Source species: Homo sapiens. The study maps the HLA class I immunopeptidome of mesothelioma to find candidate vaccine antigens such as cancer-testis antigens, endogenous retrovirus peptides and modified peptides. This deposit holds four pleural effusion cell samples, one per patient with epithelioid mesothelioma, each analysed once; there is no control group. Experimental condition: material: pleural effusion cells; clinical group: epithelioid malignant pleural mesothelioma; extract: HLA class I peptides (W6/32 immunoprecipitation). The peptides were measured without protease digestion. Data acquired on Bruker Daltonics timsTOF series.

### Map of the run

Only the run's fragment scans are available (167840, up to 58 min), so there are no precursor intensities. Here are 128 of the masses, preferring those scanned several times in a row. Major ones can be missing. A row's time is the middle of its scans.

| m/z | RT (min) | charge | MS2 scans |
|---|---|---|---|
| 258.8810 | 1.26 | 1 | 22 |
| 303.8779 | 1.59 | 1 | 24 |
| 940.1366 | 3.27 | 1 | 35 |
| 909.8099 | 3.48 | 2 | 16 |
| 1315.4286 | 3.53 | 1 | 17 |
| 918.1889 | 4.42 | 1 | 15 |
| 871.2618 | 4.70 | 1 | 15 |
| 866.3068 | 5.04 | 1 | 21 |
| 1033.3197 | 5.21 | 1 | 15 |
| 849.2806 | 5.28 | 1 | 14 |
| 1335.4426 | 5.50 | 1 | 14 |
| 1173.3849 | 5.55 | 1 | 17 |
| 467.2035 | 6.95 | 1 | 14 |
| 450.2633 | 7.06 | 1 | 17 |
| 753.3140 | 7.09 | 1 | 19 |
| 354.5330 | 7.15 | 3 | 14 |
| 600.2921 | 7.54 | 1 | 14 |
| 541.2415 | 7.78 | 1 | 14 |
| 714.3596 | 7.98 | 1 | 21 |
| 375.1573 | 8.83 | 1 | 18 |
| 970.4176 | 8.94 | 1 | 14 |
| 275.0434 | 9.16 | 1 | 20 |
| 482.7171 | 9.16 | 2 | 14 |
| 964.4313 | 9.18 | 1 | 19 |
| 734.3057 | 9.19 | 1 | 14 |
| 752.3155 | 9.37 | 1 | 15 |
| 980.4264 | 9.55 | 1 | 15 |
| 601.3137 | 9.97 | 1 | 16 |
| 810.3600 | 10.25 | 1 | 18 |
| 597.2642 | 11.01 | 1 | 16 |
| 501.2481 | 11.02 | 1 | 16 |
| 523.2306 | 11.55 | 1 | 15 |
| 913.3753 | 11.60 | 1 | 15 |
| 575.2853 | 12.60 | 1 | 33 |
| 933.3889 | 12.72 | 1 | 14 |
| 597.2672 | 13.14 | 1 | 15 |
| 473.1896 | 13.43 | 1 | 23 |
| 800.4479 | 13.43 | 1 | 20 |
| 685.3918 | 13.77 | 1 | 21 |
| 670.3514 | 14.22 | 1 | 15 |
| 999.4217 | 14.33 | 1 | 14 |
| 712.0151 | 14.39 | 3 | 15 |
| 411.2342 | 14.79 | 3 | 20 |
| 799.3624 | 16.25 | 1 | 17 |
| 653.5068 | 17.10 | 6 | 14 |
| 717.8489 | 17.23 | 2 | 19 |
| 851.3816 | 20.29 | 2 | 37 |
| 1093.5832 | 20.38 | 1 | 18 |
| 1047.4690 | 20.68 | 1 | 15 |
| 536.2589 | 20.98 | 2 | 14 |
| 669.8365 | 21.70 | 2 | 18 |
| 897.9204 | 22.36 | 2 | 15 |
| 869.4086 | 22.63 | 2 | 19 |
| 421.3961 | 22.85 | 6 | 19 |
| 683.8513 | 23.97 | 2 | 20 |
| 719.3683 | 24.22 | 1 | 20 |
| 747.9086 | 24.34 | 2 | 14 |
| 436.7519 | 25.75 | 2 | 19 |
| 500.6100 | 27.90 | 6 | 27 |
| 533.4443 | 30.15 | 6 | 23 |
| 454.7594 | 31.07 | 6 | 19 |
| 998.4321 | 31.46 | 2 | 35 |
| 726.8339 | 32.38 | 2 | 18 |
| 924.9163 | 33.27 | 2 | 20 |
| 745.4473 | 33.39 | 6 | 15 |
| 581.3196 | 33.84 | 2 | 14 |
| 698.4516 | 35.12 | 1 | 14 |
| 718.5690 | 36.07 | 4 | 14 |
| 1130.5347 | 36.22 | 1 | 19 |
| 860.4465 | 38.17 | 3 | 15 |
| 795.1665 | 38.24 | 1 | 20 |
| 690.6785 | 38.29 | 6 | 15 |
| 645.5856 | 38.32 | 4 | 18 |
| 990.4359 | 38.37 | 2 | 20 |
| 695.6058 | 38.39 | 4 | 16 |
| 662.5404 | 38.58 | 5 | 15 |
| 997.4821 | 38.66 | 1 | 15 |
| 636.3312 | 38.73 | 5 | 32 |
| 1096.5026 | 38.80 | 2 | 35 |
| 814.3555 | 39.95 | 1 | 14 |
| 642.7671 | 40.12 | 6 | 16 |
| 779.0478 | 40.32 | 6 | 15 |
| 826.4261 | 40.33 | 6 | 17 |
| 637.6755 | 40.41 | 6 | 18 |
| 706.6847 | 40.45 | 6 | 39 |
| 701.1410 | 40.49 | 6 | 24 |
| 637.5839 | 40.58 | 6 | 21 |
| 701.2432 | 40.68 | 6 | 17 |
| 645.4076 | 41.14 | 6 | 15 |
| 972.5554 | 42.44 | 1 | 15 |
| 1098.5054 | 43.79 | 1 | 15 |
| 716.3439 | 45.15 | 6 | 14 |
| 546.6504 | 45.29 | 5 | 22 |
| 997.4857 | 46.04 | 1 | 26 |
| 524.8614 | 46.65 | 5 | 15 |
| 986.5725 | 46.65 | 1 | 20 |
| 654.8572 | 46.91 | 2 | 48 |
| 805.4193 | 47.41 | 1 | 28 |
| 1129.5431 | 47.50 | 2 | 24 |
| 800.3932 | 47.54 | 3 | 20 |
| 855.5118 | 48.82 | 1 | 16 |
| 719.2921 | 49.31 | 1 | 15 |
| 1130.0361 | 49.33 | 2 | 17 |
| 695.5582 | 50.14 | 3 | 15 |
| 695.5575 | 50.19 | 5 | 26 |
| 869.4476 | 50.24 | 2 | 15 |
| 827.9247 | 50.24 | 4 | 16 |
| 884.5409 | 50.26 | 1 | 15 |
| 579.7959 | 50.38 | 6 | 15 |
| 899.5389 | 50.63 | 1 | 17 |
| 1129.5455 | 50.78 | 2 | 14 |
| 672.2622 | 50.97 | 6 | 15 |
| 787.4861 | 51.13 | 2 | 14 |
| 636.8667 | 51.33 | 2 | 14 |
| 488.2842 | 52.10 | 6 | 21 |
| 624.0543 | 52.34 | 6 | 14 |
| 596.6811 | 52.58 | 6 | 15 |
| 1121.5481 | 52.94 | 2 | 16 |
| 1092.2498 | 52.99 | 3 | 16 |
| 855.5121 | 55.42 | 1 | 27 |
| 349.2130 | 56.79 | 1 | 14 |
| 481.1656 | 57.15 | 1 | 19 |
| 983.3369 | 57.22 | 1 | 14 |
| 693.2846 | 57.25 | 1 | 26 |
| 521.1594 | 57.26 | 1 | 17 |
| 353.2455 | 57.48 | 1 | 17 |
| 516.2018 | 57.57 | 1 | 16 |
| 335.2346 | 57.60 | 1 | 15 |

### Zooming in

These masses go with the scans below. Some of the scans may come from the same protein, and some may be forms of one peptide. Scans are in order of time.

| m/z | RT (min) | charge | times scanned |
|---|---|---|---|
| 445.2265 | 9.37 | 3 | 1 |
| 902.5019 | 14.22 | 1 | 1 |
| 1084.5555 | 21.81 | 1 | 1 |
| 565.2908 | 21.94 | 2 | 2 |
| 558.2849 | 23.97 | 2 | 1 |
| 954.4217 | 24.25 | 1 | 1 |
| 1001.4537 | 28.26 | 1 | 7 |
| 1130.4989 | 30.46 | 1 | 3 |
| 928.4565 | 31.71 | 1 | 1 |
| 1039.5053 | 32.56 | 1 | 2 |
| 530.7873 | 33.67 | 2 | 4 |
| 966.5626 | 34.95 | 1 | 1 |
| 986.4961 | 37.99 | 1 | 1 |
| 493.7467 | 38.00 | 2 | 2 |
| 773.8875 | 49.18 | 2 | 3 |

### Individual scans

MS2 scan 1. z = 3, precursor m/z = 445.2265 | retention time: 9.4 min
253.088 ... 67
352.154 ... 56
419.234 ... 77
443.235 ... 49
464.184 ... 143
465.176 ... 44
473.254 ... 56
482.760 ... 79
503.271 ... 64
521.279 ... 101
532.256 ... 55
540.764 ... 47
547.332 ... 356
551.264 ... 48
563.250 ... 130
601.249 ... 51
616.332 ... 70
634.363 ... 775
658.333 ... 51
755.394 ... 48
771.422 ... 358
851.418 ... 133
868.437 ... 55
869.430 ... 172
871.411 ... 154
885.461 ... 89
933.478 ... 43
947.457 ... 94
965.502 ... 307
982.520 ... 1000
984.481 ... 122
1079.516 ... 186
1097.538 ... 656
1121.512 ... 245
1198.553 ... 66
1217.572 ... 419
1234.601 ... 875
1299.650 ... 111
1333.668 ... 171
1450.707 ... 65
Fragment matches: 419.234 (y3); 547.332 (y4); 634.363 (y5); 771.422 (y6); 885.461 (y7); 443.235 (y7^2+); 982.520 (y8); 1097.538 (y9); 1234.601 (y10); 352.154 (b3); 563.250 (b5); 868.437 (y7-17); 482.760 (y8-18^2+); 540.764 (y9-17^2+); 1217.572 (y10-17); 1333.668 (prec); 253.088 (int HD); 464.184 (int HDPN); 503.271 (int SKMR)
Sequence: VHDPNHSKMRL
Probability correct: 0.99
From: KAT8 regulatory NSL complex subunit 1 (KANSL1, Q7Z3B3)

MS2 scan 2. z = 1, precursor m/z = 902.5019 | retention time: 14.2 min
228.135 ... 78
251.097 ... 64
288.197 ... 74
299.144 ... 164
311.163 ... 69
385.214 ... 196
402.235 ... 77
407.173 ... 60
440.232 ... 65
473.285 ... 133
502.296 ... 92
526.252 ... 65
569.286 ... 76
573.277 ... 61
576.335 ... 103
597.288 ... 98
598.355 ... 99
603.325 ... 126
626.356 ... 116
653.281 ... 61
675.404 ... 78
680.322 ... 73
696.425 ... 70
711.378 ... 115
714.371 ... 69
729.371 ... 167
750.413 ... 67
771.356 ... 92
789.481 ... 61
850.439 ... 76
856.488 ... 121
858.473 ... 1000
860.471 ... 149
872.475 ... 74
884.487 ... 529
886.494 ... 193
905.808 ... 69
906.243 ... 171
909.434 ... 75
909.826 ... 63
Fragment matches: 288.197 (y2); 402.235 (y3); 473.285 (y4); 626.356 (y6-17); 299.144 (b4-18); 597.288 (b7-18); 711.378 (b8-17); 884.487 (prec-18)
Sequence: TASGIANLR
Probability correct: 0.90
From: KAT8 regulatory NSL complex subunit 1 (KANSL1, Q7Z3B3)

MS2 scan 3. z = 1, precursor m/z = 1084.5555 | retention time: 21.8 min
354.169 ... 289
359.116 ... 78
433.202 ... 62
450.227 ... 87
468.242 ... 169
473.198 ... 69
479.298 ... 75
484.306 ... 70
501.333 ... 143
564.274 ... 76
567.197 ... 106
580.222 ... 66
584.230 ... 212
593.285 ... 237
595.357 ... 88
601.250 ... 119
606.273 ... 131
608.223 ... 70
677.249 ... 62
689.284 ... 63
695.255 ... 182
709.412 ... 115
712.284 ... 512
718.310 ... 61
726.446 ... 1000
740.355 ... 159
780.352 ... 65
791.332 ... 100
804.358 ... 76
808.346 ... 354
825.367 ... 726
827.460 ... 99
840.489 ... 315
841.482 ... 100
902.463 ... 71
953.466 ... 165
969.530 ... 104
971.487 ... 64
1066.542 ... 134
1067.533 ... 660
Fragment matches: 501.333 (y4); 726.446 (y6); 840.489 (y7); 969.530 (y8); 359.116 (b3); 584.230 (b5); 712.284 (b6); 825.367 (b7); 953.466 (b8); 484.306 (y4-17); 709.412 (y6-17); 567.197 (b5-17); 695.255 (b6-17); 808.346 (b7-17); 1066.542 (prec-18); 1067.533 (prec-17); 354.169 (int PQQ); 595.357 (int PQQLK); 841.482 (y7 M+1)
Sequence: DENPQQLKL
Probability correct: 0.99
From: B-cell antigen receptor complex-associated protein beta chain (CD79B, P40259)

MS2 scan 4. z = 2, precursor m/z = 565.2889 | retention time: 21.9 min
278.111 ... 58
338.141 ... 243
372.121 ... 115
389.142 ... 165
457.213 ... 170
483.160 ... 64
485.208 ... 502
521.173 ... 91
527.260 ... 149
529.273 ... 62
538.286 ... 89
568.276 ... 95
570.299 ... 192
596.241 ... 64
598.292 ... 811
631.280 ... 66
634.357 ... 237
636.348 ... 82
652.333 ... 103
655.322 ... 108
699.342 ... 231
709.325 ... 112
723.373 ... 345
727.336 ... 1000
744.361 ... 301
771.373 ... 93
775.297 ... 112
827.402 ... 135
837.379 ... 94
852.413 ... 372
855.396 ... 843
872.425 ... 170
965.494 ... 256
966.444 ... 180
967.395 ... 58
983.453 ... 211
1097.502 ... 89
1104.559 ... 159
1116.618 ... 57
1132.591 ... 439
Fragment matches: nothing assigned
Sequence: no confident match

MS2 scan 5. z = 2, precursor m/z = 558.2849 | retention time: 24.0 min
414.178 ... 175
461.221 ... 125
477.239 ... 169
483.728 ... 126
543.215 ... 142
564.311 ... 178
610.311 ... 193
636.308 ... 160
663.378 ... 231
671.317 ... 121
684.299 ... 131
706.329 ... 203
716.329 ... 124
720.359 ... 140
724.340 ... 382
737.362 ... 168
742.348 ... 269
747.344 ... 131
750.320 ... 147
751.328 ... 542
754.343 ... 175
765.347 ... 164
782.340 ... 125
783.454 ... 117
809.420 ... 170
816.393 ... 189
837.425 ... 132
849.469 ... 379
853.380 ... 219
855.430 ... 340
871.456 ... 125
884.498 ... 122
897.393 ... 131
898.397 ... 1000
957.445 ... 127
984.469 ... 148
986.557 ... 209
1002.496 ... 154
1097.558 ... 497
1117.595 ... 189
Fragment matches: 849.469 (y7); 986.557 (y8); 414.178 (b3); 543.215 (b4); 671.317 (b5); 742.348 (b6); 855.430 (b7); 984.469 (b8); 724.340 (b6-18); 837.425 (b7-18); 483.728 (b8-18^2+)
Sequence: EHFEKAIEL
Probability correct: 0.99
From: Regulator of microtubule dynamics protein 1 (RMDN1, Q96DB5)

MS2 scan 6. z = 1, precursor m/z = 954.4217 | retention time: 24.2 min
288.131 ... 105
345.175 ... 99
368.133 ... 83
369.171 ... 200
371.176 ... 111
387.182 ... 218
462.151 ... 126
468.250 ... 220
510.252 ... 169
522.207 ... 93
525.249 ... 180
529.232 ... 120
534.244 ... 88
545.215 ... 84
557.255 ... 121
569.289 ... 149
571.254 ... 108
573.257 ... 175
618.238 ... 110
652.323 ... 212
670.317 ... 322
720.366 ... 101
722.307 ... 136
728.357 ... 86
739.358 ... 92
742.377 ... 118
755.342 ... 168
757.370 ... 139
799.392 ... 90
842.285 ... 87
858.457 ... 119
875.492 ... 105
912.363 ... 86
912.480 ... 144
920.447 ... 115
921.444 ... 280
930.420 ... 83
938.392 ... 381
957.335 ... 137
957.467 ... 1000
Fragment matches: 728.357 (y7); 468.250 (b5); 569.289 (b6); 670.317 (b7); 368.133 (y3-18); 652.323 (b7-18); 755.342 (b8-18)
Sequence: EPALGTTCY
Probability correct: 0.90
From: Kallikrein-2 (KLK2, P20151) (or a close relative)

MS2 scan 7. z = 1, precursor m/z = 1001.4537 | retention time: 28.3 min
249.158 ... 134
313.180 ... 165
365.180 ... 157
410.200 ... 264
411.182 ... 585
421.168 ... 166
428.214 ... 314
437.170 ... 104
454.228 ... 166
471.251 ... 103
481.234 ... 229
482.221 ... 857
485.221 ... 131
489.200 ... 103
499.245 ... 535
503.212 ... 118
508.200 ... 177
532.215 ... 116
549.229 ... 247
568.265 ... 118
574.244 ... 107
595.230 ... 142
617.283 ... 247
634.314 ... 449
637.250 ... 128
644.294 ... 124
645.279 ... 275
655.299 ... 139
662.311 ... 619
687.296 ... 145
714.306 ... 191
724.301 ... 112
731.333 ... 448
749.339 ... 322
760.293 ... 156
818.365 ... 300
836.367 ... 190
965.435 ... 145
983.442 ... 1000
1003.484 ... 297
Fragment matches: 503.212 (y4); 574.244 (y5); 760.293 (y7); 313.180 (b3); 428.214 (b4); 499.245 (b5); 662.311 (b6); 749.339 (b7); 836.367 (b8); 410.200 (b4-18); 411.182 (b4-17); 481.234 (b5-18); 482.221 (b5-17); 644.294 (b6-18); 645.279 (b6-17); 731.333 (b7-18); 818.365 (b8-18); 471.251 (a5); 634.314 (a6); 983.442 (prec-18); 421.168 (int ADAY)
Sequence: QIADAYSSF
Probability correct: 0.99
From: Torsin-1A-interacting protein 1 (TOR1AIP1, Q5JTV8)

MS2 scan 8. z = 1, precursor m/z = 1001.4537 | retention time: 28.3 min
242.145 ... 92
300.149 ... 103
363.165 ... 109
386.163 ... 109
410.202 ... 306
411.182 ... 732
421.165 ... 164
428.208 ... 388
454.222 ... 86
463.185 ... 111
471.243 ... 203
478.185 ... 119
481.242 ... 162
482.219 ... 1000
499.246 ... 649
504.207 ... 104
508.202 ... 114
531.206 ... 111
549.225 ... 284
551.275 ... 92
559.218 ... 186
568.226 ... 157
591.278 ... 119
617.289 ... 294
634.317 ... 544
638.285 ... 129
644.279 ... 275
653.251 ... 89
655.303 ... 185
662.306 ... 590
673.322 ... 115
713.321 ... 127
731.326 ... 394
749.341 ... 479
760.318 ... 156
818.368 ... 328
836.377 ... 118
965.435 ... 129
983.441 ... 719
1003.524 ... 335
Same precursor as scan 7 and at about the same time. Shared peaks include scan 7's b4, b5, b6, b7 and b8.
Fragment matches: 760.318 (y7); 242.145 (b2); 428.208 (b4); 499.246 (b5); 662.306 (b6); 749.341 (b7); 836.377 (b8); 410.202 (b4-18); 411.182 (b4-17); 481.242 (b5-18); 482.219 (b5-17); 731.326 (b7-18); 818.368 (b8-18); 634.317 (a6); 983.441 (prec-18); 300.149 (int IAD); 421.165 (int ADAY)
Sequence: QIADAYSSF
Probability correct: 0.99
From: Torsin-1A-interacting protein 1 (TOR1AIP1, Q5JTV8)

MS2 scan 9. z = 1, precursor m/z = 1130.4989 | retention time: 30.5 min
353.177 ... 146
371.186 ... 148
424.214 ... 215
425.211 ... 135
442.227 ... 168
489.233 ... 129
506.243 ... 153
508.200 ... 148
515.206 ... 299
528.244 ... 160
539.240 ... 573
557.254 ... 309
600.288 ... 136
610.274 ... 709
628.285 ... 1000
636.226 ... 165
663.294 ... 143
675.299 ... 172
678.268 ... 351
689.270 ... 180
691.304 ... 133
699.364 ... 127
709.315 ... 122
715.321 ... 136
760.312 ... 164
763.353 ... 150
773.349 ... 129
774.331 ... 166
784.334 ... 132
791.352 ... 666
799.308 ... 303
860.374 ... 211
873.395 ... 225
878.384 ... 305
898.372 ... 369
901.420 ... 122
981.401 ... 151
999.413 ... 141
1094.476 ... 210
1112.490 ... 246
Against scan 7, the neutral mass is about 129.05 Da heavier. Shifted by that mass: scan 7's b3 to 442.227 (b4 here), b4 to 557.254 (b5 here), b5 to 628.285 (b6 here), b6 to 791.352 (b7 here), b7 to 878.384 (b8 here).
Fragment matches: 689.270 (y6); 760.312 (y7); 873.395 (y8); 371.186 (b3); 442.227 (b4); 557.254 (b5); 628.285 (b6); 791.352 (b7); 878.384 (b8); 539.240 (b5-18); 610.274 (b6-18); 773.349 (b7-18); 774.331 (b7-17); 860.374 (b8-18); 600.288 (a6); 763.353 (a7); 1112.490 (prec-18)
Sequence: EQIADAYSSF
Probability correct: 0.99
From: Torsin-1A-interacting protein 1 (TOR1AIP1, Q5JTV8)

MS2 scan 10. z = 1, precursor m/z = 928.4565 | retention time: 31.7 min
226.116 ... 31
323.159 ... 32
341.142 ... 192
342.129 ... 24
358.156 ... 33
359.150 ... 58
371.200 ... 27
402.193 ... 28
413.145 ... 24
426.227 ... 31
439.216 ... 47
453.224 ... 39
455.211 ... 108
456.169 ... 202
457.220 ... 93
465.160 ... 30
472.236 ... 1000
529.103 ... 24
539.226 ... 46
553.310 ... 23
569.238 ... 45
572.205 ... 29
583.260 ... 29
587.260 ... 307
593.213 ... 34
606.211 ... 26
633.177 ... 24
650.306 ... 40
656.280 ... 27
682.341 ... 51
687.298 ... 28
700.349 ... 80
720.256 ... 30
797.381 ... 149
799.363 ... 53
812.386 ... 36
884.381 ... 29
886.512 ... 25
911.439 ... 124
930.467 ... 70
Fragment matches: 472.236 (y4); 587.260 (y5); 700.349 (y6); 457.220 (b4); 682.341 (b6); 797.381 (b7); 455.211 (y4-17); 569.238 (y5-18); 439.216 (b4-18); 911.439 (prec-17); 226.116 (int PQ); 341.142 (int DPQ); 456.169 (int DPQD)
Sequence: EVIDPQDL
Probability correct: 0.95
From: Syndecan-4 (SDC4, P31431)

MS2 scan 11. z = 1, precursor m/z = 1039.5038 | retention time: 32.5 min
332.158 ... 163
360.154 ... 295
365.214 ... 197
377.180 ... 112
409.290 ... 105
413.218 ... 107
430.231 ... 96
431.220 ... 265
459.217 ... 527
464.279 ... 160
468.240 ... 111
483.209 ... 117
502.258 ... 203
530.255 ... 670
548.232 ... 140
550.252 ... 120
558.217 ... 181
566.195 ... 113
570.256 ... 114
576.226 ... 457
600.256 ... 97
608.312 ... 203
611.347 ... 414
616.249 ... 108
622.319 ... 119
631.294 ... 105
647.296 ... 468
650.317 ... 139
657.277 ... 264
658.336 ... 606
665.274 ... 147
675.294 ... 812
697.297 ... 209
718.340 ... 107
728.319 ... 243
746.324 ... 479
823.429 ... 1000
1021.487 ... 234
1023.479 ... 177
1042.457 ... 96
Fragment matches: 365.214 (y3); 464.279 (y4); 611.347 (y5); 823.429 (y7); 576.226 (b5); 675.294 (b6); 746.324 (b7); 558.217 (b5-18); 657.277 (b6-18); 728.319 (b7-18); 548.232 (a5); 647.296 (a6); 718.340 (a7); 1021.487 (prec-18); 360.154 (int PDF); 459.217 (int PDFV); 530.255 (int PDFVA)
Sequence: SEPDFVAKF
Probability correct: 0.99
From: Uncharacterized protein C14orf119 (C14orf119, Q9NWQ9)

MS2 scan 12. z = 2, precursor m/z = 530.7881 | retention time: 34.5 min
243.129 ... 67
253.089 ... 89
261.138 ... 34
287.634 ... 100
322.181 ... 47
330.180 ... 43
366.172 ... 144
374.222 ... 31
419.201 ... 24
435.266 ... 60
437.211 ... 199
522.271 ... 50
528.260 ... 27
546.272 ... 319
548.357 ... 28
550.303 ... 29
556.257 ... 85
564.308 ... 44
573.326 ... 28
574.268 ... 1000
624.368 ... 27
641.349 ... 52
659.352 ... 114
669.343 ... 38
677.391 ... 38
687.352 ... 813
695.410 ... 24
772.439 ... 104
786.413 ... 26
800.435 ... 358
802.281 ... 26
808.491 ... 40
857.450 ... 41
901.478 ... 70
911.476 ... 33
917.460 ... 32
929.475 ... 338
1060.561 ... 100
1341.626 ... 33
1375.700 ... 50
Fragment matches: 261.138 (y2); 374.222 (y3); 624.368 (y5); 695.410 (y6); 808.491 (y7); 253.089 (b2); 366.172 (b3); 437.211 (b4); 574.268 (b5); 287.634 (b5^2+); 687.352 (b6); 800.435 (b7); 929.475 (b8); 243.129 (y2-18); 677.391 (y6-18); 419.201 (b4-18); 556.257 (b5-18); 669.343 (b6-18); 911.476 (b8-18); 546.272 (a5); 659.352 (a6); 772.439 (a7); 901.478 (a8); 522.271 (prec-17^2+); 1060.561 (prec); 322.181 (int HIA); 435.266 (int IAHI)
Sequence: DHIAHIIEL
Probability correct: 0.99
From: SRSF protein kinase 2 (SRPK2, P78362)

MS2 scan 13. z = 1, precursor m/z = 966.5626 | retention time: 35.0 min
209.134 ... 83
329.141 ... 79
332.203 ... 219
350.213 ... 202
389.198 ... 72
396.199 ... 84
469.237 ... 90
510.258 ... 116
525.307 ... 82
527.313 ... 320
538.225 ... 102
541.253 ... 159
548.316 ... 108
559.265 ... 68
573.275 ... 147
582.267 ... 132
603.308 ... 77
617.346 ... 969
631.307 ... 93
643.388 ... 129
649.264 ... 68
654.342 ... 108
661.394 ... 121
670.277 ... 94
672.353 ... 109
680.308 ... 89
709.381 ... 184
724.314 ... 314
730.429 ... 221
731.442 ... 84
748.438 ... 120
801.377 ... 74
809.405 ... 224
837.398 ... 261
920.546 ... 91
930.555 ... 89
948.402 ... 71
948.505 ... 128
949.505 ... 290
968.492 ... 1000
Fragment matches: 617.346 (y6); 730.429 (y7); 350.213 (b3); 548.316 (b5); 661.394 (b6); 748.438 (b7); 643.388 (b6-18); 209.134 (a2); 949.505 (prec-17); 389.198 (int TISS); 731.442 (y7 M+1)
Sequence: HVIPTISSI
Probability correct: 0.99
From: Sodium/hydrogen exchanger 1 (SLC9A1, P19634)

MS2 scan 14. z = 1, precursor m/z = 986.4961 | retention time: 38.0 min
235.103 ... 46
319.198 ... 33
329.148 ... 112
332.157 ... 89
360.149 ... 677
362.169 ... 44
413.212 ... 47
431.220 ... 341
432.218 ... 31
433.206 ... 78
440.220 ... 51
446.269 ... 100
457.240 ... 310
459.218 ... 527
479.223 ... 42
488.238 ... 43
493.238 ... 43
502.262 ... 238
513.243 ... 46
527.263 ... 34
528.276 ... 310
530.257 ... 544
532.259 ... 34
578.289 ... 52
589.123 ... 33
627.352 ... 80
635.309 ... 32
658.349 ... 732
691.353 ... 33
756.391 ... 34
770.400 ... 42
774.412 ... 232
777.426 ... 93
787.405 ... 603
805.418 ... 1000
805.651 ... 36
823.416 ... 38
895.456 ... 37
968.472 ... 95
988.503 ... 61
Fragment matches: 329.148 (y2); 457.240 (y3); 528.276 (y4); 627.352 (y5); 774.412 (y6); 360.149 (b3); 459.218 (b4); 530.257 (b5); 658.349 (b6); 805.418 (b7); 787.405 (b7-18); 332.157 (a3); 431.220 (a4); 502.262 (a5); 777.426 (a7); 968.472 (prec-18); 362.169 (int DFV); 433.206 (int DFVA); 446.269 (int FVAK); 432.218 (a4 M+1)
Sequence: PDFVAKFY
Probability correct: 0.99
From: Uncharacterized protein C14orf119 (C14orf119, Q9NWQ9)

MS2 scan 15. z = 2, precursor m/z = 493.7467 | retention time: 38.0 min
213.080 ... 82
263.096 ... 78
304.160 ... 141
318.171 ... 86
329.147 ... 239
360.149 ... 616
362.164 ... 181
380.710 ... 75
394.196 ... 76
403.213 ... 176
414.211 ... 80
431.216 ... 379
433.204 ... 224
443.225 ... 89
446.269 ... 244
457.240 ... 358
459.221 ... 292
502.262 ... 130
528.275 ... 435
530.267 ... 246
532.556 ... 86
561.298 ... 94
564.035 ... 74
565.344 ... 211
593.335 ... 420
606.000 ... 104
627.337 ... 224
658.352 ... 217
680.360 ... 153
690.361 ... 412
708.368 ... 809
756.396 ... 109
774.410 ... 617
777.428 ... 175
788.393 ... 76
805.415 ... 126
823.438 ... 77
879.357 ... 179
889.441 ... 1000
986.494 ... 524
Same neutral mass as scan 14, in a different charge state and at about the same time. The peaks in common include that scan's b5, b6, b7, y2, y3, y4, y5 and y6.
Fragment matches: 329.147 (y2); 457.240 (y3); 528.275 (y4); 627.337 (y5); 774.410 (y6); 889.441 (y7); 213.080 (b2); 360.149 (b3); 459.221 (b4); 530.267 (b5); 658.352 (b6); 805.415 (b7); 403.213 (b7^2+); 788.393 (b7-17); 394.196 (b7-18^2+); 502.262 (a5); 777.428 (a7); 986.494 (prec); 263.096 (int DF); 362.164 (int DFV); 433.204 (int DFVA); 446.269 (int FVAK)
Sequence: PDFVAKFY
Probability correct: 0.99
From: Uncharacterized protein C14orf119 (C14orf119, Q9NWQ9)

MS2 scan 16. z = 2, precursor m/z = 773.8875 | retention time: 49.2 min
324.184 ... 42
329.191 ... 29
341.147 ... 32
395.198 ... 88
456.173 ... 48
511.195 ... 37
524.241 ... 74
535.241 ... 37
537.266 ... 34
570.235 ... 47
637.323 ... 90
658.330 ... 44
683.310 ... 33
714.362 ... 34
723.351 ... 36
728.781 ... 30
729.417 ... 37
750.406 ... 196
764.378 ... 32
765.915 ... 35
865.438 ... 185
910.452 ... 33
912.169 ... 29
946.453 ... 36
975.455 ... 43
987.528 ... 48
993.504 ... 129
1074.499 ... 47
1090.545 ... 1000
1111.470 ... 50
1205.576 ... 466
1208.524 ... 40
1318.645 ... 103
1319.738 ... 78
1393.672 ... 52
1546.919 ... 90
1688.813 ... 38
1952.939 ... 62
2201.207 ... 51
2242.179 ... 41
Against scan 10, the neutral mass is about 618.31 Da heavier. Shifted by that mass: scan 10's y4 to 1090.545 (y9 here), y5 to 1205.576 (y10 here), y6 to 1318.645 (y11 here).
Fragment matches: 395.198 (y3); 524.241 (y4); 637.323 (y5); 750.406 (y6); 865.438 (y7); 993.504 (y8); 1090.545 (y9); 1205.576 (y10); 1318.645 (y11); 910.452 (b8); 975.455 (y8-18); 537.266 (y9-17^2+); 324.184 (b3-18); 341.147 (int DPQ); 456.173 (int DPQD)
Sequence: EVIDPQDLLEGRY
Probability correct: 0.99
From: Syndecan-4 (SDC4, P31431)

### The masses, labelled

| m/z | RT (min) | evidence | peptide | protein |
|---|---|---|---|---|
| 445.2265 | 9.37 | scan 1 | VHDPNHSKMRL | KANSL1 |
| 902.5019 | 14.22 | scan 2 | TASGIANLR | KANSL1 |
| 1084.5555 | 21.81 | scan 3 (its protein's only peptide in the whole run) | DENPQQLKL | CD79B (rests on one peptide) |
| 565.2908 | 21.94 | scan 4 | unknown | - |
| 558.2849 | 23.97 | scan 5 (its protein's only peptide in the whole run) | EHFEKAIEL | RMDN1 (rests on one peptide) |
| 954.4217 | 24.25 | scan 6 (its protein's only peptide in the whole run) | EPALGTTCY | KLK2 (or a close relative) (rests on one peptide) |
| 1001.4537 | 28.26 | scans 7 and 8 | QIADAYSSF | TOR1AIP1 |
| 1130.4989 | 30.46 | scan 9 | EQIADAYSSF | TOR1AIP1 |
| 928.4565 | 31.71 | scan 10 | EVIDPQDL | SDC4 |
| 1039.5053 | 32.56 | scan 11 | SEPDFVAKF | C14orf119 |
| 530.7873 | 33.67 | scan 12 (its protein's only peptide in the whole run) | DHIAHIIEL | SRPK2 (rests on one peptide) |
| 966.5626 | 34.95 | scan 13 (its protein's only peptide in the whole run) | HVIPTISSI | SLC9A1 (rests on one peptide) |
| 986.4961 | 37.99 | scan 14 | PDFVAKFY | C14orf119 |
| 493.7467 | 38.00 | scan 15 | PDFVAKFY | C14orf119 |
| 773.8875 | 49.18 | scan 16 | EVIDPQDLLEGRY | SDC4 |

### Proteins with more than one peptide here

- Scans 1 and 2: 2 peptides of KAT8 regulatory NSL complex subunit 1 (KANSL1, Q7Z3B3). These scans cover residues 384-392 and 778-788 of its 1105 residues.
- Scans 7, 8 and 9: 2 peptides of Torsin-1A-interacting protein 1 (TOR1AIP1, Q5JTV8). These scans cover residues 427-436 of its 583 residues.
- Scans 10 and 16: 2 peptides of Syndecan-4 (SDC4, P31431). These scans cover residues 25-37 of its 198 residues.
- Scans 11, 14 and 15: 2 peptides of Uncharacterized protein C14orf119 (C14orf119, Q9NWQ9). These scans cover residues 121-130 of its 140 residues.